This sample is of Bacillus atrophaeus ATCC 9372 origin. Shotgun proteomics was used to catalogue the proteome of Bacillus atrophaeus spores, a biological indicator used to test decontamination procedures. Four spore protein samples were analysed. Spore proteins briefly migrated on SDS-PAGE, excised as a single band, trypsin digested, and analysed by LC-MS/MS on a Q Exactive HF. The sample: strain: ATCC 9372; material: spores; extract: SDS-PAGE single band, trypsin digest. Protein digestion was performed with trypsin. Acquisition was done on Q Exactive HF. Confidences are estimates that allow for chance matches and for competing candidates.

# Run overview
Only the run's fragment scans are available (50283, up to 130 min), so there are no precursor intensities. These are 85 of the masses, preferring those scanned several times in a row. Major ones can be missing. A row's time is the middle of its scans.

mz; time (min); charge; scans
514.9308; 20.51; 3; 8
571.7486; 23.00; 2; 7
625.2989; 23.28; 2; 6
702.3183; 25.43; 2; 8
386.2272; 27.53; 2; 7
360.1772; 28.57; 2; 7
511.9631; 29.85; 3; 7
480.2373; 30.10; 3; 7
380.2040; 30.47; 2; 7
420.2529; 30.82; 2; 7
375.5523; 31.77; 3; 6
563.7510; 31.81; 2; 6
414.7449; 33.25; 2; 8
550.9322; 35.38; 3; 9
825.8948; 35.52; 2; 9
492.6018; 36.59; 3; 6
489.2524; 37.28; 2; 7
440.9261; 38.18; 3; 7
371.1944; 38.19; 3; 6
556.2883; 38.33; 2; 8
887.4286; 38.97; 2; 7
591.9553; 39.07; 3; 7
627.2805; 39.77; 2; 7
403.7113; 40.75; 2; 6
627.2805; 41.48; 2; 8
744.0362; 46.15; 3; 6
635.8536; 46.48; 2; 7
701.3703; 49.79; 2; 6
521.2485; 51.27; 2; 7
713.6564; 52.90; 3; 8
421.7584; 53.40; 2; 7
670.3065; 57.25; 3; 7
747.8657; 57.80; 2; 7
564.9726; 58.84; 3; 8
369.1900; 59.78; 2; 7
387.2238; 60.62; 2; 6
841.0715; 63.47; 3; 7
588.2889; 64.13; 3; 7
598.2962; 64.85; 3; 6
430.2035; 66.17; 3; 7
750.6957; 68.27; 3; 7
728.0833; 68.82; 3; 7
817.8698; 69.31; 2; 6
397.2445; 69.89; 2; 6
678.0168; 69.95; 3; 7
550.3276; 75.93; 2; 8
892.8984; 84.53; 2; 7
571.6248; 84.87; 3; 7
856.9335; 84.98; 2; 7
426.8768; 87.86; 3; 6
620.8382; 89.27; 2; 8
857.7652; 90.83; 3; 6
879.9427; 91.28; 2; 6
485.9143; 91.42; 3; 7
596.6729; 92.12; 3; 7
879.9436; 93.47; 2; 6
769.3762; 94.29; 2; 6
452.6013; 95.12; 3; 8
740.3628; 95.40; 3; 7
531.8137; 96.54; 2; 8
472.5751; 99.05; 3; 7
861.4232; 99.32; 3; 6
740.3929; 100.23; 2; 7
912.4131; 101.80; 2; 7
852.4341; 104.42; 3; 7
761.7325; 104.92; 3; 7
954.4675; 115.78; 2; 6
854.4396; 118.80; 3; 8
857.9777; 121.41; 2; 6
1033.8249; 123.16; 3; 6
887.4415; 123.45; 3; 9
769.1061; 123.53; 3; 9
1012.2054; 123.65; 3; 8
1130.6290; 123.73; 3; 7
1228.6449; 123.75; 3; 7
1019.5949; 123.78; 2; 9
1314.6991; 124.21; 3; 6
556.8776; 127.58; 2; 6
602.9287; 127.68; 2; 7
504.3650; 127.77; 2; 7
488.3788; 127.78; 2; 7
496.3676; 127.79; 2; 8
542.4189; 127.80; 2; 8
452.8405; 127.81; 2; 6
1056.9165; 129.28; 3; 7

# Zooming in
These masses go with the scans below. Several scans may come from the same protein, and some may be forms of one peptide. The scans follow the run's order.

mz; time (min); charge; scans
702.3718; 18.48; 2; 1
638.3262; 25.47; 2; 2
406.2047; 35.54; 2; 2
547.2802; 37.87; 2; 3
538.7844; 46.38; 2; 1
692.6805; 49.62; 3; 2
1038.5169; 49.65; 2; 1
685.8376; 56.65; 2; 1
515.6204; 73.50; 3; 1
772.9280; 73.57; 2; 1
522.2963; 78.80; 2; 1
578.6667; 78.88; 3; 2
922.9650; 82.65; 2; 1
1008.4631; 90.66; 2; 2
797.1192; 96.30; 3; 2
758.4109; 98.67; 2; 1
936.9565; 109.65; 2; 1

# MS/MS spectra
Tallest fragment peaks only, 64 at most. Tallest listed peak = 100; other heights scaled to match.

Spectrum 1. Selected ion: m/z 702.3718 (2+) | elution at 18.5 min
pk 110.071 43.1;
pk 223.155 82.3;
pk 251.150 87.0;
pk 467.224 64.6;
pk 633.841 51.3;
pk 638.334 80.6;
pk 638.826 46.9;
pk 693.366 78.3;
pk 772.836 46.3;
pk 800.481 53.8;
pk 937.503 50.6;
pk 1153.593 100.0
Peak annotations: 110.071: imm. H | 223.155: a2 | 251.150: b2 | 467.224: b4 | 633.841: y11++ | 693.366: precursor-H2O++ | 1153.593: y10
Call: HLTDHGTLPERK
Estimated probability: 90%
Alternatives: none
Protein: ATP-dependent zinc metalloprotease FtsH (ftsH, A0ABN3ZFS3)

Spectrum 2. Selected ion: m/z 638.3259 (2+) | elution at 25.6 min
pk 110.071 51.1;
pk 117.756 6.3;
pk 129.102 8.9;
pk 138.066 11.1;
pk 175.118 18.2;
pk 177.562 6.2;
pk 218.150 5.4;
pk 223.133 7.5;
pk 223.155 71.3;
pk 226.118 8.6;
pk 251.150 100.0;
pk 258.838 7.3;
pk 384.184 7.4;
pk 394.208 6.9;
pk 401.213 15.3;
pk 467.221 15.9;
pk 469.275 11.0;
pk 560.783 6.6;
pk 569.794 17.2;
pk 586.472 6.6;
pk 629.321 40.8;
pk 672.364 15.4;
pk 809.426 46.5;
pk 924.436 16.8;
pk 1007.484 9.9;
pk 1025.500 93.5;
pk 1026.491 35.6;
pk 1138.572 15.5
Against scan 1, this peptide measures about 128.09 Da lighter. Shared peaks include scan 1's b2 and b4. Moved by the same mass, divided by the ion's charge: scan 1's y10 to 1025.500 (y9 here), y11++ to 569.794 (y10++ here).
Peak annotations: 110.071: imm. H | 175.118: y1 | 223.155: a2 | 251.150: b2 | 384.184: y3-NH3 | 401.213: y3 | 467.221: b4 | 560.783: y10-H2O++ | 569.794: y10++ | 629.321: precursor-H2O++ | 672.364: y6 | 809.426: y7 | 924.436: y8 | 1007.484: y9-H2O | 1025.500: y9 | 1138.572: y10
Call: HLTDHGTLPER
Estimated probability: 99%
Alternatives: none
Protein: ATP-dependent zinc metalloprotease FtsH (ftsH, A0ABN3ZFS3)

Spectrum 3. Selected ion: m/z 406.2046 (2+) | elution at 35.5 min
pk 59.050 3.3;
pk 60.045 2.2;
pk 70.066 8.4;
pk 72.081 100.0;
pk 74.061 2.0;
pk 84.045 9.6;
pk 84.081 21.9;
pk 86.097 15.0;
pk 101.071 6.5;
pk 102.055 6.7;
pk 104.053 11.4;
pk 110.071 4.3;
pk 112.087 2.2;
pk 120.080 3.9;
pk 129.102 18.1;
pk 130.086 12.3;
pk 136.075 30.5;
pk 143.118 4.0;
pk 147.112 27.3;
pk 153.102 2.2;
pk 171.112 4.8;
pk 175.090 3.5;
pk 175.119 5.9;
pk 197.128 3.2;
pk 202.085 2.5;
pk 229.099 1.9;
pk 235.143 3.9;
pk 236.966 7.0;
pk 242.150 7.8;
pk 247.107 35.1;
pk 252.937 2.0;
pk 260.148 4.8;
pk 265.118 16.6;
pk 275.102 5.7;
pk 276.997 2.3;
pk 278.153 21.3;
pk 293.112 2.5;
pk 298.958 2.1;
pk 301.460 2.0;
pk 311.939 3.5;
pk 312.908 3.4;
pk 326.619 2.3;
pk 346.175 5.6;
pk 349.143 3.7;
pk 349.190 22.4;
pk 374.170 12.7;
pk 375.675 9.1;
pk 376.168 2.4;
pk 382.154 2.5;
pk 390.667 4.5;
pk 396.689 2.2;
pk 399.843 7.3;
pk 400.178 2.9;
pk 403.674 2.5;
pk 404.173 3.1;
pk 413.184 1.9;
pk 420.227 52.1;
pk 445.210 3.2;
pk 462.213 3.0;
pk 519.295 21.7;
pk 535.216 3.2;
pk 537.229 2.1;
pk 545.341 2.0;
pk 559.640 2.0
Peak annotations: 72.081: imm. V | 84.045: imm. E-H2O | 84.081: imm. K-NH3 | 102.055: a1 | 104.053: imm. M | 129.102: y1-H2O | 130.086: y1-NH3 | 136.075: imm. Y | 143.118: int(VA-CO) | 147.112: y1 | 171.112: int(VA) | 242.150: int(VAA) | 260.148: y5++ | 265.118: a2 | 275.102: b2-H2O | 278.153: y2 | 293.112: b2 | 349.190: y3 | 374.170: b3-H2O | 420.227: y4 | 445.210: b4-H2O | 519.295: y5
Call: EYVAAMK
Estimated probability: 99%
Alternatives: none
Protein: PhoH-like protein (BATR1942_10980, A0ABN3ZC73)

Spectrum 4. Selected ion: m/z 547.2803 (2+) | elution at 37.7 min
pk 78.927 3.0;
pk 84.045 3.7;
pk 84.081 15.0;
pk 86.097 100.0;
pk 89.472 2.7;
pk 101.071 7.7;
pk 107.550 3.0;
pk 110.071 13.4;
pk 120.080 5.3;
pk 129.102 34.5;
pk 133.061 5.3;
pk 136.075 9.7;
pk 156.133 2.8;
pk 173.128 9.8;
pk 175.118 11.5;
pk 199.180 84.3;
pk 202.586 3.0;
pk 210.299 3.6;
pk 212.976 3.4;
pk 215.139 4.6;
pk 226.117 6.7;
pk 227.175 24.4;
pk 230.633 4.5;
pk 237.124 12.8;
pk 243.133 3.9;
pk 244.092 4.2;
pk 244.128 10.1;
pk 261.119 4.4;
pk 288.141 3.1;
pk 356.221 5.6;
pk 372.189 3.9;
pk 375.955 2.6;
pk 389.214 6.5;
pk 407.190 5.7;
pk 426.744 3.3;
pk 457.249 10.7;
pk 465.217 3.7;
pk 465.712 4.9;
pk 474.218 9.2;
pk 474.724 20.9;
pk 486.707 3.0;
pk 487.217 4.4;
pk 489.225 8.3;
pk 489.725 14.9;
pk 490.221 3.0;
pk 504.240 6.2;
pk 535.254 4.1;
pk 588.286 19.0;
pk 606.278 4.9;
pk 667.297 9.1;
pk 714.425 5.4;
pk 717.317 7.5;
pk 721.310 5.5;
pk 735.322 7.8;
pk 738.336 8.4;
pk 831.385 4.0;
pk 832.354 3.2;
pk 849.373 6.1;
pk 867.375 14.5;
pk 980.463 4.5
Peak annotations: 84.045: imm. E-H2O | 84.081: imm. K-NH3 | 86.097: imm. L/I | 101.071: imm. Q | 133.061: y1 | 136.075: imm. Y | 199.180: a2 | 215.139: int(IE-CO) | 227.175: b2 | 243.133: int(IE) | 244.092: y2-NH3 | 244.128: int(DK) | 261.119: y2 | 356.221: b3 | 372.189: y3-NH3 | 389.214: y3 | 407.190: int(YDK) | 487.217: y4-NH3 | 504.240: y4 | 535.254: int(YDKQ) | 667.297: y5 | 721.310: y6-NH3 | 738.336: y6 | 849.373: y7-H2O | 867.375: y7 | 980.463: y8
Call: IIEAYDKQN
Estimated probability: 99%
Alternatives: none
Protein: PhoH-like protein (BATR1942_10980, A0ABN3ZC73)

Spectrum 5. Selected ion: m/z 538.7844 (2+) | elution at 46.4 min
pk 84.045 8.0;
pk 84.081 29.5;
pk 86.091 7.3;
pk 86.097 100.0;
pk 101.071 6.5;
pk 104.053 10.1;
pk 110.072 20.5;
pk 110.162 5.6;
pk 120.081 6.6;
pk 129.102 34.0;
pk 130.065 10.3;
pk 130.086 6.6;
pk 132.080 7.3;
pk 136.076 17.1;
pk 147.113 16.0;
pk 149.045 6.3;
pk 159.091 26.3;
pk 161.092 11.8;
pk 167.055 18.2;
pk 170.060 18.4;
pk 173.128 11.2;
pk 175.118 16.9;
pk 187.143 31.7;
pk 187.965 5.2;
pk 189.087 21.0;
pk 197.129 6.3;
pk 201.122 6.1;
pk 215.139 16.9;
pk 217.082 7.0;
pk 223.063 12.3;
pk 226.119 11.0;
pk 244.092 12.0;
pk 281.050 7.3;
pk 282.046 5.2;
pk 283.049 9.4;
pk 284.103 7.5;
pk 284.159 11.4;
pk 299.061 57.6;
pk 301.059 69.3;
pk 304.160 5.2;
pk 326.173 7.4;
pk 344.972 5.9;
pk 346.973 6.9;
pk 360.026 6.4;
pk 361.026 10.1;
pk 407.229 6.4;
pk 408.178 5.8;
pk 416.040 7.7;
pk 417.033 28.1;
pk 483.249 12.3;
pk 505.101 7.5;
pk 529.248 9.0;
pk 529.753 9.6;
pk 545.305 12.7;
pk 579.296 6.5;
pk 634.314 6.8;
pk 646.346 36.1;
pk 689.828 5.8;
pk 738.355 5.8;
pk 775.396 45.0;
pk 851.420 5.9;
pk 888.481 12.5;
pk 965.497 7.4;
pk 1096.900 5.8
Peak annotations: 84.045: imm. E-H2O | 86.097: imm. L/I | 101.071: imm. Q | 161.092: a2 | 175.118: y1 | 189.087: b2 | 284.159: b3-H2O | 304.160: y2 | 545.305: y4 | 646.346: y5 | 775.396: y6 | 888.481: y7
Call: TSIETLQER
Estimated probability: 90%
Alternatives: TSIEQITER [5%]
Different peptides fit this precursor.
Protein: o-succinylbenzoate synthase (menC, A0ABM5M0C1)

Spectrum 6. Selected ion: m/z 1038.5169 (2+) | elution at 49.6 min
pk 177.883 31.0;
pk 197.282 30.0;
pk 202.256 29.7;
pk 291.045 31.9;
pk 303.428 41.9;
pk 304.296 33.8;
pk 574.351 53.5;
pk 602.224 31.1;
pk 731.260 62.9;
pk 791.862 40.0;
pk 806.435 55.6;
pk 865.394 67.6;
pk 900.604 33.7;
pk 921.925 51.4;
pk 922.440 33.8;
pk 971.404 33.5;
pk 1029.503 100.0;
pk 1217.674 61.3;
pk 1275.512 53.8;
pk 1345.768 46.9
Peak annotations: 574.351: y5 | 602.224: b5 | 731.260: b6 | 806.435: y14++ | 865.394: b15++ | 900.604: y8 | 1029.503: precursor-H2O++ | 1217.674: y11 | 1275.512: b11 | 1345.768: y12
Call: FSDDHEKSDDVKVNILSK
Estimated probability: 90%
Alternatives: none
Protein: ATP-dependent zinc metalloprotease FtsH (ftsH, A0ABN3ZFS3)

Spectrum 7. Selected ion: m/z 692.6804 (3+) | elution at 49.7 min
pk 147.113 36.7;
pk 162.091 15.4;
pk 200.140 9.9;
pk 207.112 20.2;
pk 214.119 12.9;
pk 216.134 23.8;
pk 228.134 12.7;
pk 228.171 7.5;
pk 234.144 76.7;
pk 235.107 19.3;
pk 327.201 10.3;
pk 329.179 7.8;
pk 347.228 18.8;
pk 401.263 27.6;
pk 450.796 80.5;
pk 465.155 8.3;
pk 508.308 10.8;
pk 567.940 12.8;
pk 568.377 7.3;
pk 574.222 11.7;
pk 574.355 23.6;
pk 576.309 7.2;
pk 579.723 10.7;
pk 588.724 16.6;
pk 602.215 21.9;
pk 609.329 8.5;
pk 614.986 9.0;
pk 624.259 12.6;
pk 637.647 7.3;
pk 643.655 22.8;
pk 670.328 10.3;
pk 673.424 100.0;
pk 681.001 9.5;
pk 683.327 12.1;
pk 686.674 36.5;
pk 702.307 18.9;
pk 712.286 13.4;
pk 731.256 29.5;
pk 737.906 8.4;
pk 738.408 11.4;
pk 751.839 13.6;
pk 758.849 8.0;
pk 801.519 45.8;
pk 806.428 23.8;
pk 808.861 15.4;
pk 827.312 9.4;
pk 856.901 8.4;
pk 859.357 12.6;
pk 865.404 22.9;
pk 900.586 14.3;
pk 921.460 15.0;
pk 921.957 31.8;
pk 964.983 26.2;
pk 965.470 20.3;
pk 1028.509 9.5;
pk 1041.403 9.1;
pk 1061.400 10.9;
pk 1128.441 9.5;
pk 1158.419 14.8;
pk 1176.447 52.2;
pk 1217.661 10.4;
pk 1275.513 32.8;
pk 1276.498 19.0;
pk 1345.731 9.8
The same neutral mass as scan 6, in a different charge state and at about the same time. Shared peaks include that scan's b5, b6, b11, b15++, y5, y8, y11 and y14++.
Peak annotations: 147.113: y1 | 200.140: int(NI-CO) | 207.112: a2 | 214.119: int(VN) | 216.134: y2-H2O | 228.134: int(NI) | 228.171: int(VK) | 234.144: y2 | 235.107: b2 | 327.201: int(VNI) | 347.228: y3 | 401.263: y7++ | 450.796: y8++ | 465.155: b4 | 508.308: y9++ | 574.222: a5 | 574.355: y5 | 579.723: b10-H2O++ | 588.724: b10++ | 602.215: b5 | 609.329: y11++ | 643.655: y17+++ | 673.424: y6 | 686.674: precursor-H2O+++ | 702.307: b12++ | 731.256: b6 | 737.906: y13++ | 738.408: y13++ isotope | 751.839: b13++ | 801.519: y7 | 806.428: y14++ | 808.861: b14++ | 856.901: b15-NH3++ | 859.357: b7 | 865.404: b15++ | 900.586: y8 | 921.460: y16++ | 921.957: b16++ | 964.983: y17++ | 965.470: b17++ | 1061.400: b9 | 1158.419: b10-H2O | 1176.447: b10 | 1217.661: y11 | 1275.513: b11
Call: FSDDHEKSDDVKVNILSK
Estimated probability: 99%
Alternatives: none
Protein: ATP-dependent zinc metalloprotease FtsH (ftsH, A0ABN3ZFS3)

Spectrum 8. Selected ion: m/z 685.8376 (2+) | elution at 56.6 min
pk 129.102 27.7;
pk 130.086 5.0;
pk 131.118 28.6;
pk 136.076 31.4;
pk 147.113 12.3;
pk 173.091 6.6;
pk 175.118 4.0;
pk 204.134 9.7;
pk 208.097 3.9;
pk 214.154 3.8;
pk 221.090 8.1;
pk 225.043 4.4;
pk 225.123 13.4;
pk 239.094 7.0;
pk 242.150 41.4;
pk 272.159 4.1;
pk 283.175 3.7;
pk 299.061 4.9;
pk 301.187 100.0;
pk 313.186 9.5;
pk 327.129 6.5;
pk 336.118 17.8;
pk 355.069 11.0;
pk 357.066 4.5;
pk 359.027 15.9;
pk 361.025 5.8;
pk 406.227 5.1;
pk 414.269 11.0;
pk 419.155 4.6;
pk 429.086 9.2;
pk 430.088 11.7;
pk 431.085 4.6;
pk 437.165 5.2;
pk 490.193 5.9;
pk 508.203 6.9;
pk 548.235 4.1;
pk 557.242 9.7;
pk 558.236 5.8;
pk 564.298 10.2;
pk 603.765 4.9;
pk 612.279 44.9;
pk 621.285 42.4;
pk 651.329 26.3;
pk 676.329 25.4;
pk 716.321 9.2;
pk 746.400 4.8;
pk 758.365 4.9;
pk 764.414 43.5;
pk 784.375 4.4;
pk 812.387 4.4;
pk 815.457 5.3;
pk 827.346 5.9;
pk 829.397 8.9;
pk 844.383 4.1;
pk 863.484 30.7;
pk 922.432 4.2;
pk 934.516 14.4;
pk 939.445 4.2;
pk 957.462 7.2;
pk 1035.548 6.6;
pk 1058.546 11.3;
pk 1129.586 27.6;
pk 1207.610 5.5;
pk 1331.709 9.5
Peak annotations: -
Call: unassigned
Seems to contain ions of: YGDTAVLSSATASK, 2+, precursor 685.84. Ions: 147.113: y1 | 336.118: b3 | 406.227: y4 | 437.165: b4 | 508.203: b5 | 564.298: y6 | 651.329: y7 | 764.414: y8 | 863.484: y9 | 934.516: y10 | 1207.610: y13

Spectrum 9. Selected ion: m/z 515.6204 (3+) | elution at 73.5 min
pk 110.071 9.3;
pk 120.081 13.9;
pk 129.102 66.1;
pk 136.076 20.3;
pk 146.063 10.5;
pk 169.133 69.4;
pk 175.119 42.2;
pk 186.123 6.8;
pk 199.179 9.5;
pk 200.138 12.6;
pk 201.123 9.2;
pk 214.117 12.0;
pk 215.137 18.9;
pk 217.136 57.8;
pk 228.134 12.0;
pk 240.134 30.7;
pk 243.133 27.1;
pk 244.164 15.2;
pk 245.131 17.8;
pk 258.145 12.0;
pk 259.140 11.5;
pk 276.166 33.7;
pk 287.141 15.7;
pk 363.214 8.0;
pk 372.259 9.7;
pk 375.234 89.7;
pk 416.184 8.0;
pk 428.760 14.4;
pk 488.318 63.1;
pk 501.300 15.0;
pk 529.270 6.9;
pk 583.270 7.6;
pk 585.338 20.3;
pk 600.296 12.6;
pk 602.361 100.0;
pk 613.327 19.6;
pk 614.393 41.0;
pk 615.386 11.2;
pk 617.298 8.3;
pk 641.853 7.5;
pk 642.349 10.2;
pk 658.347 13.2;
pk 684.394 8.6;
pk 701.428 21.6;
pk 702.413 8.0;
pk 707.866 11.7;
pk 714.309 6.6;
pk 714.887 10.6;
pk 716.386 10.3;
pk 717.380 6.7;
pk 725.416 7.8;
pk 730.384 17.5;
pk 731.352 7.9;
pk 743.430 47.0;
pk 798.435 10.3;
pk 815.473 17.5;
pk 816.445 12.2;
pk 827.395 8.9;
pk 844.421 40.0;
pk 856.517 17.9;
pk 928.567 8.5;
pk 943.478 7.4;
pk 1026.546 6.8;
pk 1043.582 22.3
Peak annotations: 175.119: y1 | 186.123: int(NV-CO) | 200.138: int(LN-CO) | 201.123: int(VT) | 214.117: int(NV) | 217.136: a2 | 228.134: int(LN) | 240.134: int(EK-H2O) | 245.131: b2 | 258.145: int(EK) | 259.140: y2-NH3 | 276.166: y2 | 375.234: y3 | 488.318: y4 | 529.270: b9++ | 585.338: y5-NH3 | 602.361: y5 | 617.298: b5 | 641.853: y11-H2O++ | 642.349: y11-NH3++ | 701.428: y6 | 707.866: y12-NH3++ | 716.386: y12++ | 730.384: b6 | 815.473: y7 | 827.395: b7-NH3 | 844.421: b7 | 1043.582: y9
Call: LMEKDLNVNIVTR
Estimated probability: 99%
Alternatives: none
Protein: PhoH-like protein (BATR1942_10980, A0ABN3ZC73)

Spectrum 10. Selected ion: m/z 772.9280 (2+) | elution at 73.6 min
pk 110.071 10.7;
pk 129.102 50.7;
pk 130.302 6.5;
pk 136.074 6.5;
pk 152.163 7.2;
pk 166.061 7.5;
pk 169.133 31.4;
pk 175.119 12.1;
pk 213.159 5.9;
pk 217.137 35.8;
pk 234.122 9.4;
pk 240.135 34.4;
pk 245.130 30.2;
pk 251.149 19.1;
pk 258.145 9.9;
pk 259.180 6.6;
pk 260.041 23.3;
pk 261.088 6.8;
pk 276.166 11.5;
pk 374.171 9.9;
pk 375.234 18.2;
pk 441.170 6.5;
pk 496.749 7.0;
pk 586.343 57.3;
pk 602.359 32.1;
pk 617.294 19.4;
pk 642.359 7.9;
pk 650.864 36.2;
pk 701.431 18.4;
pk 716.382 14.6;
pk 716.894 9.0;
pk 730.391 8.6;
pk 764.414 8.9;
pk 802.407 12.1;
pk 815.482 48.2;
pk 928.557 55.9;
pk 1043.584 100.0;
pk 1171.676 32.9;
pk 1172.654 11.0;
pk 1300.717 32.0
Same neutral mass as scan 9, in a different charge state and at about the same time. The peaks in common include that scan's b5, y1, y2, y3, y5, y6, y9 and y12++.
Peak annotations: 175.119: y1 | 213.159: int(IV) | 217.137: a2 | 240.135: int(EK-H2O) | 245.130: b2 | 258.145: int(EK) | 261.088: int(ME) | 276.166: y2 | 374.171: b3 | 375.234: y3 | 586.343: y10++ | 602.359: y5 | 617.294: b5 | 650.864: y11++ | 701.431: y6 | 716.382: y12++ | 764.414: precursor-NH3++ | 928.557: y8 | 1043.584: y9 | 1171.676: y10 | 1300.717: y11
Call: LMEKDLNVNIVTR
Estimated probability: 99%
Alternatives: none
Protein: PhoH-like protein (BATR1942_10980, A0ABN3ZC73)

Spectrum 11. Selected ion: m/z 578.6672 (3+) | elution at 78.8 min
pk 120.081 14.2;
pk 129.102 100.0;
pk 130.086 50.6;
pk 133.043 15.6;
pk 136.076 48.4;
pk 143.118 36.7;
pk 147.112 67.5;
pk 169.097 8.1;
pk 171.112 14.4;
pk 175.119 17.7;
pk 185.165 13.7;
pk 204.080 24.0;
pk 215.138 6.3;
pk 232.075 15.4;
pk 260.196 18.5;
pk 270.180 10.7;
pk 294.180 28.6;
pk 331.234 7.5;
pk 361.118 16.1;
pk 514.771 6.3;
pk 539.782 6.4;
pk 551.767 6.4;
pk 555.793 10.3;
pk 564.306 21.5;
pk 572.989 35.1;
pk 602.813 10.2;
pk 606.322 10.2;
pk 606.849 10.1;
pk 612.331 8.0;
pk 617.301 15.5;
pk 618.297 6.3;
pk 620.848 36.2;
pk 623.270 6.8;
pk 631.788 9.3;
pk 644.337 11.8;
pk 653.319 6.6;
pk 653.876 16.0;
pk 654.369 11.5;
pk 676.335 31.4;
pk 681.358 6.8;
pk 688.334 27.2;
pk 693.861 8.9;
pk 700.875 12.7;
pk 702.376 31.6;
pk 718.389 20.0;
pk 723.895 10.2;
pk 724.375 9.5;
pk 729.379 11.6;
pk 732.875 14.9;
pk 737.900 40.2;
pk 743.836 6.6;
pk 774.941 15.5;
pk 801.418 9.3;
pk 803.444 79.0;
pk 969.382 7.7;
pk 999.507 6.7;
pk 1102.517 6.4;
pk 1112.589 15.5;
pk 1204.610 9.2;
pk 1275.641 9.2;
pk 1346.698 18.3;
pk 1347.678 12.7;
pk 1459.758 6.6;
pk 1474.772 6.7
Peak annotations: 129.102: y1-H2O | 130.086: y1-NH3 | 136.076: imm. Y | 143.118: int(GI-CO) | 147.112: y1 | 169.097: b2-NH3 | 171.112: int(GI) | 260.196: y2 | 331.234: y3 | 514.771: b9++ | 555.793: b10-NH3++ | 564.306: b10++ | 572.989: precursor-NH3+++ | 612.331: b11-NH3++ | 620.848: b11++ | 653.876: y11++ | 693.861: b12-NH3++ | 702.376: b12++ | 718.389: y12++ | 729.379: b13-NH3++ | 737.900: b13++ | 774.941: y13++ | 803.444: y14++ | 1474.772: b13
Call: KGIEISERDVIYAIK
Estimated probability: 99%
Alternatives: none
Protein: PhoH-like protein (BATR1942_10980, A0ABN3ZC73)

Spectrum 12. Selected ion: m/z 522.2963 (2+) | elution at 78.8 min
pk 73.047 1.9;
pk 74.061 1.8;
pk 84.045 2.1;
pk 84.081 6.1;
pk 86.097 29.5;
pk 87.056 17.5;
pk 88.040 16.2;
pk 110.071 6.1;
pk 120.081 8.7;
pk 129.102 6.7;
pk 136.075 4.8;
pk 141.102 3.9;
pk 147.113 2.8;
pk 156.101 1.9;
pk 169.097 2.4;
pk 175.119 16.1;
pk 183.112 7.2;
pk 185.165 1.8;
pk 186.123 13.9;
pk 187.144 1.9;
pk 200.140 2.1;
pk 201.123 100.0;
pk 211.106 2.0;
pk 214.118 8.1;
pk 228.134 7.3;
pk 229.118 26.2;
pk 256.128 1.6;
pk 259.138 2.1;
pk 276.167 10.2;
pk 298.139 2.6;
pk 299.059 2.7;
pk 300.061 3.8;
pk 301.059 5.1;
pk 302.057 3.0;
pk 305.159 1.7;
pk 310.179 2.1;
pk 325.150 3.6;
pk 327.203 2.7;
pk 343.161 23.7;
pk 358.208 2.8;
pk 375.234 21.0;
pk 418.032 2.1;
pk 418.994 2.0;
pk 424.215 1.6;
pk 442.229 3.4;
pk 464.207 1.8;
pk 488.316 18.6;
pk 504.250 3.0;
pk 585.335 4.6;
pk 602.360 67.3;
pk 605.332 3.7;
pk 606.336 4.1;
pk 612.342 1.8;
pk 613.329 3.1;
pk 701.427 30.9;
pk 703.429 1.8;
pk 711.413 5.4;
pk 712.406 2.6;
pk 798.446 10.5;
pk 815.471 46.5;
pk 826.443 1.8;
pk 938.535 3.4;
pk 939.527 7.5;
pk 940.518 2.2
Relative to scan 9, this peptide measures about 501.26 Da lighter. The peaks in common include that scan's y1, y2, y3, y4, y5, y6 and y7. Shifted by that mass: that scan's b6 to 229.118 (b2 here), b7 to 343.161 (b3 here).
Peak annotations: 74.061: imm. T | 86.097: imm. L/I | 87.056: imm. N | 88.040: a1 | 175.119: y1 | 186.123: int(NV-CO) | 200.140: int(LN-CO) | 201.123: a2 | 211.106: b2-H2O | 214.118: int(NV) | 228.134: int(LN) | 229.118: b2 | 259.138: y2-NH3 | 276.167: y2 | 325.150: b3-H2O | 327.203: int(LNV) | 343.161: b3 | 358.208: y3-NH3 | 375.234: y3 | 424.215: b4-H2O | 442.229: b4 | 488.316: y4 | 585.335: y5-NH3 | 602.360: y5 | 701.427: y6 | 798.446: y7-NH3 | 815.471: y7
Call: DLNVNIVTR
Estimated probability: 99%
Alternatives: none
Protein: PhoH-like protein (BATR1942_10980, A0ABN3ZC73)

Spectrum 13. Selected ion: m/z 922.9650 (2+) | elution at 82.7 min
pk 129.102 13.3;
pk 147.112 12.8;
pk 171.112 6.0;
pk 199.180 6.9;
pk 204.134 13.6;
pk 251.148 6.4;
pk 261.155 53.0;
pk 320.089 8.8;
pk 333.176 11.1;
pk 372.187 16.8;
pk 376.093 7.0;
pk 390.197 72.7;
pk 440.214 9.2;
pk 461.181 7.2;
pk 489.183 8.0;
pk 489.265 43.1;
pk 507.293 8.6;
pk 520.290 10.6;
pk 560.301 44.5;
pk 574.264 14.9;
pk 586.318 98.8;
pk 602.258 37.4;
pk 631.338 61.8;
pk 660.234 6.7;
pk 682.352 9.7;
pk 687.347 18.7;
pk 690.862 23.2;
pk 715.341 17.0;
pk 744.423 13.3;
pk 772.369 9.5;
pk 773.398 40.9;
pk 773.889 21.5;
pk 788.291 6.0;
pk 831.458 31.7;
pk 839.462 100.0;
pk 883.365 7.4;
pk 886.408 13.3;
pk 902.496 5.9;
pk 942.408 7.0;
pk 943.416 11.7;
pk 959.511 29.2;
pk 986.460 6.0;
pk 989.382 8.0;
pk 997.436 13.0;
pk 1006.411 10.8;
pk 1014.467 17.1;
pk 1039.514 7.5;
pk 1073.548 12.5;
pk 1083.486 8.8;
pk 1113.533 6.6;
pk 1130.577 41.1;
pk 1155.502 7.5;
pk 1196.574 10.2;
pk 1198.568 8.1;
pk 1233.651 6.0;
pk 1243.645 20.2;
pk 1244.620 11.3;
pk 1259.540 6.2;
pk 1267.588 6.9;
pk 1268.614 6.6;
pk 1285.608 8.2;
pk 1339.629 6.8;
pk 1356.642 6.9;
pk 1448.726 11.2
Peak annotations: -
Call: unassigned
Seems to contain ions of: GLM(+15.99)GDSSDNIPGVPGVGEK, 2+, precursor 922.94. Ions: 147.112: y1 | 171.112: b2 | 333.176: y3 | 489.265: y5 | 586.318: y6 | 839.462: y9 | 1006.411: b10

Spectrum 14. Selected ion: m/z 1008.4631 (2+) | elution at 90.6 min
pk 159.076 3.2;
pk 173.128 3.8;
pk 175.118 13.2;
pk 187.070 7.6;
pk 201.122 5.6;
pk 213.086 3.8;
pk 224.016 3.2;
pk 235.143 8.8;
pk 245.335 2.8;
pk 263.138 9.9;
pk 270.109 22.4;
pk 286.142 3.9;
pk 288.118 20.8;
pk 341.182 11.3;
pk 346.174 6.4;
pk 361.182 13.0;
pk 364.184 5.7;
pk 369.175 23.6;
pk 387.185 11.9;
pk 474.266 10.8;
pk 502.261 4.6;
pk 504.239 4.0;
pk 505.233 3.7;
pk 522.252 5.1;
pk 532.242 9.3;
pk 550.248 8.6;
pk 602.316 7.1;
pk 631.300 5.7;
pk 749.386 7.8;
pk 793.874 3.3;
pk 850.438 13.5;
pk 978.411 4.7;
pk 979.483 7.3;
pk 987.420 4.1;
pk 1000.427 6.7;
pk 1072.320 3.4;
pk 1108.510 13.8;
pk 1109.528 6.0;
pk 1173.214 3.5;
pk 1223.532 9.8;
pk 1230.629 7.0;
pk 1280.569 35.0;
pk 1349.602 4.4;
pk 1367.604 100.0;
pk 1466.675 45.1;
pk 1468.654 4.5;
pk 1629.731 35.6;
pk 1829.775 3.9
Peak annotations: 159.076: a2 | 173.128: int(TV-CO) | 175.118: y1 | 187.070: b2 | 201.122: int(TV) | 235.143: int(VY-CO) | 263.138: int(VY) | 270.109: b3-H2O | 288.118: b3 | 346.174: int(TVY-H2O) | 361.182: y3 | 364.184: int(TVY) | 369.175: b4-H2O | 387.185: b4 | 474.266: y4 | 522.252: a5 | 532.242: b5-H2O | 550.248: b5 | 602.316: y5 | 631.300: b6-H2O | 749.386: y6 | 850.438: y7 | 979.483: y8 | 1108.510: y9 | 1223.532: y10 | 1280.569: y11 | 1349.602: y12-H2O | 1367.604: y12 | 1466.675: y13 | 1629.731: y14
Call: GETVYVSGDEETFQIADR
Estimated probability: 99%
Alternatives: none
Protein: PhoH-like protein (BATR1942_10980, A0ABN3ZC73)

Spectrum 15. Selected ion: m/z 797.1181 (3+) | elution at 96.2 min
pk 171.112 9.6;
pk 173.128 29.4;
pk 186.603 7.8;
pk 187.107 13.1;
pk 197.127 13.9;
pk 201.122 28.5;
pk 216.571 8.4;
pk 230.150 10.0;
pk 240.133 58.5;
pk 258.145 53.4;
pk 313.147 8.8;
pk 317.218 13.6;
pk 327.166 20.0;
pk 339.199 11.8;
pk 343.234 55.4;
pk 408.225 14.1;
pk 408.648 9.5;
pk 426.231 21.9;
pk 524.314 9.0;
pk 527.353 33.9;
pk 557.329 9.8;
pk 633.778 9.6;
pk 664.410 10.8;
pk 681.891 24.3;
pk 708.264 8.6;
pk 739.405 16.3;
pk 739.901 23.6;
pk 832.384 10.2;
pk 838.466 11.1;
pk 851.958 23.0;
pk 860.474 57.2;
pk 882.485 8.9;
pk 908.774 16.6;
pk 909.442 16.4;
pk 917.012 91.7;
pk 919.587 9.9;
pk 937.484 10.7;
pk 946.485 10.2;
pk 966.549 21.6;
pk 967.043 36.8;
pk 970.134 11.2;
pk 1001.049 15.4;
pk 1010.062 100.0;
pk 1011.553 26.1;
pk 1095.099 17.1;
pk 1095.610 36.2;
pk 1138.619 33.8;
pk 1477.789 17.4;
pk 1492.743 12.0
Peak annotations: 171.112: int(GI) | 173.128: a2 | 187.107: int(SV) | 201.122: b2 | 230.150: a3 | 240.133: b3-H2O | 258.145: b3 | 317.218: y3 | 527.353: y5 | 557.329: b6 | 664.410: y6 | 681.891: y12++ | 739.405: y13++ | 739.901: y13++ isotope | 851.958: y15-NH3++ | 860.474: y15++ | 917.012: y16++ | 919.587: y8 | 966.549: y17++ | 967.043: y17++ isotope | 1001.049: y18-H2O++ | 1010.062: y18++ | 1095.099: y20++ | 1095.610: y20++ isotope | 1138.619: y21++ | 1477.789: y13
Call: ISGISVIELDQTDVVRHPLVAK
Estimated probability: 99%
Alternatives: none
Protein: PhoH-like protein (BATR1942_10980, A0ABN3ZC73)

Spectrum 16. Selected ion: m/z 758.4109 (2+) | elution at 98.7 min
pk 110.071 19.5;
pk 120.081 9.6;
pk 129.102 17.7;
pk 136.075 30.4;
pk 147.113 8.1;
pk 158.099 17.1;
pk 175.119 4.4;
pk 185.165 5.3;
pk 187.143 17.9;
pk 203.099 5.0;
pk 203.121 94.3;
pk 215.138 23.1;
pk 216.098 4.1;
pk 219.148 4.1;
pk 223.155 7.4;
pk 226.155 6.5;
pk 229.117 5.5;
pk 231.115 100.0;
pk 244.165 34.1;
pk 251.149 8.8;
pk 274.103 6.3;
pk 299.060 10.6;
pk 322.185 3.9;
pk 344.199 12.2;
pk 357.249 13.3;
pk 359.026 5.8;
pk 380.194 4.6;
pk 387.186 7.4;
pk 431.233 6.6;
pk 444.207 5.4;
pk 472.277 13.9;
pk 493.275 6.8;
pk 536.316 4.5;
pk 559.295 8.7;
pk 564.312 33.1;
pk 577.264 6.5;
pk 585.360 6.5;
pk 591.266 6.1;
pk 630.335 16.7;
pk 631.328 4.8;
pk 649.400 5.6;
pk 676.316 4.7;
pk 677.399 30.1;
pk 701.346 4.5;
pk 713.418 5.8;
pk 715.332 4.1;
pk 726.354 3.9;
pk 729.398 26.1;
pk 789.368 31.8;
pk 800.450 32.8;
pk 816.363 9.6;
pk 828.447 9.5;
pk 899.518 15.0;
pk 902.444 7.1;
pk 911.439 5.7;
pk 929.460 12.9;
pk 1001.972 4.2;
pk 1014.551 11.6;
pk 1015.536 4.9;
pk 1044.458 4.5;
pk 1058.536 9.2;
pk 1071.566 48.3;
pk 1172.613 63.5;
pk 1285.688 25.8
Peak annotations: 129.102: y1-H2O | 147.113: y1 | 187.143: int(IT-CO) | 203.121: a2 | 215.138: int(IT) | 216.098: int(SQ) | 226.155: y2-H2O | 231.115: b2 | 244.165: y2 | 274.103: int(TGD) | 344.199: b3 | 357.249: y3 | 387.186: int(ITGD) | 444.207: int(SQID) | 472.277: y4 | 585.360: y5 | 713.418: y6 | 800.450: y7 | 899.518: y8 | 1014.551: y9 | 1071.566: y10 | 1172.613: y11 | 1285.688: y12
Call: MVITGDVSQIDLPK
Estimated probability: 99%
Alternatives: none
Protein: PhoH-like protein (BATR1942_10980, A0ABN3ZC73)
Probably mixed in: IDYLTADEEDNYVVAQANAR, 3+, precursor 757.36. Ions: 175.119: y1 | 229.117: b2 | 431.233: y4 | 559.295: y5 | 630.335: y6 | 729.398: y7

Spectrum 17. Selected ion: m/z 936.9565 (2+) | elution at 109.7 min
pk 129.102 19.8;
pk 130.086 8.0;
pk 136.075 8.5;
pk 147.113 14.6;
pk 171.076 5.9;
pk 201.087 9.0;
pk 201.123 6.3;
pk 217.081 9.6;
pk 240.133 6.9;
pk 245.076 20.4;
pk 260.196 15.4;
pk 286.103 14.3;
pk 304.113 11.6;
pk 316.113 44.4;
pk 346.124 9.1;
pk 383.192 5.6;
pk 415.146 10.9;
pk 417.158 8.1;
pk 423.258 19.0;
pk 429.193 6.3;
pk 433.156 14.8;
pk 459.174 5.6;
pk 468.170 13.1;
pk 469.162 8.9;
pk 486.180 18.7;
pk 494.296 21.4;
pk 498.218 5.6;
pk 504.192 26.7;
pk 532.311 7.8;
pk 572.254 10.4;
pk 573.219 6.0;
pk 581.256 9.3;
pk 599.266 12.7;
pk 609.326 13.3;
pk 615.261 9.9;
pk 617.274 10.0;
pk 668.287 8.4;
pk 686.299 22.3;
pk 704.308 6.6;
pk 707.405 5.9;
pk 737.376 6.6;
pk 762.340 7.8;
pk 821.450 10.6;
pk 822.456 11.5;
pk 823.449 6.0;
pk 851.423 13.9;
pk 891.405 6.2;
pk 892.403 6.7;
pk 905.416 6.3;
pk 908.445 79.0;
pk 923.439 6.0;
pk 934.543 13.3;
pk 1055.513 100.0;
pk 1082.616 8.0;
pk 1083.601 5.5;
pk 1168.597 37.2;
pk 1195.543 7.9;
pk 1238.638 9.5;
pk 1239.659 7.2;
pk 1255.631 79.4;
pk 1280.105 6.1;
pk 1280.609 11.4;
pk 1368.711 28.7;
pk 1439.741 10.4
Peak annotations: 129.102: y1-H2O | 130.086: y1-NH3 | 136.075: imm. Y | 147.113: y1 | 171.076: b2-H2O | 201.087: int(EA) | 201.123: int(LS) | 217.081: int(TD) | 245.076: int(DE) | 260.196: y2 | 286.103: b3-H2O | 304.113: b3 | 316.113: int(DEA) | 346.124: int(TDE) | 415.146: b4-H2O | 417.158: int(TDEA) | 423.258: y3 | 433.156: b4 | 486.180: b5-H2O | 494.296: y4 | 504.192: b5 | 599.266: b6-H2O | 609.326: y5 | 617.274: b6 | 686.299: b7-H2O | 704.308: b7 | 737.376: y6 | 851.423: y7 | 908.445: y8 | 1055.513: y9 | 1168.597: y10 | 1255.631: y11 | 1368.711: y12 | 1439.741: y13
Call: STDEALSLFGNQDAYLK picked at isotope +1
Estimated probability: 99%
Alternatives: none
Protein: PhoH-like protein (BATR1942_10980, A0ABN3ZC73)

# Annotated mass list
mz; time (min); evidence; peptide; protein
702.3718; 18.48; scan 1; HLTDHGTLPERK; ftsH
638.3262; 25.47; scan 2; HLTDHGTLPER; ftsH
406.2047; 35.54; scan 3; EYVAAMK; PhoH-like protein (A0ABN3ZC73)
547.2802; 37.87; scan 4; IIEAYDKQN; PhoH-like protein (A0ABN3ZC73)
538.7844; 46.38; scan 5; TSIETLQER; menC
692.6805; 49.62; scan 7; FSDDHEKSDDVKVNILSK; ftsH
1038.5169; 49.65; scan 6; FSDDHEKSDDVKVNILSK; ftsH
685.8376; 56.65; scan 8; not assigned; -
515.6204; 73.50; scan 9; LMEKDLNVNIVTR; PhoH-like protein (A0ABN3ZC73)
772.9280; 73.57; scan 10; LMEKDLNVNIVTR; PhoH-like protein (A0ABN3ZC73)
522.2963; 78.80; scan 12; DLNVNIVTR; PhoH-like protein (A0ABN3ZC73)
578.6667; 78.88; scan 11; KGIEISERDVIYAIK; PhoH-like protein (A0ABN3ZC73)
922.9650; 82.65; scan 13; not assigned; -
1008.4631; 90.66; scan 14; GETVYVSGDEETFQIADR; PhoH-like protein (A0ABN3ZC73)
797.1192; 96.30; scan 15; ISGISVIELDQTDVVRHPLVAK; PhoH-like protein (A0ABN3ZC73)
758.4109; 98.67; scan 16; MVITGDVSQIDLPK; PhoH-like protein (A0ABN3ZC73)
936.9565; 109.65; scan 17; STDEALSLFGNQDAYLK picked at isotope +1; PhoH-like protein (A0ABN3ZC73)

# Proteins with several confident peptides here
- Scans 1, 2, 6 and 7: 3 peptides of ATP-dependent zinc metalloprotease FtsH (ftsH, A0ABN3ZFS3). These scans cover residues 599-628 of its 639 residues.
- Scans 3, 4, 9, 10, 11, 12, 14, 15, 16 and 17: 9 peptides of PhoH-like protein (BATR1942_10980, A0ABN3ZC73). These scans cover residues 14-61, 72-86, 122-128, 260-273 and 289-319 of its 319 residues.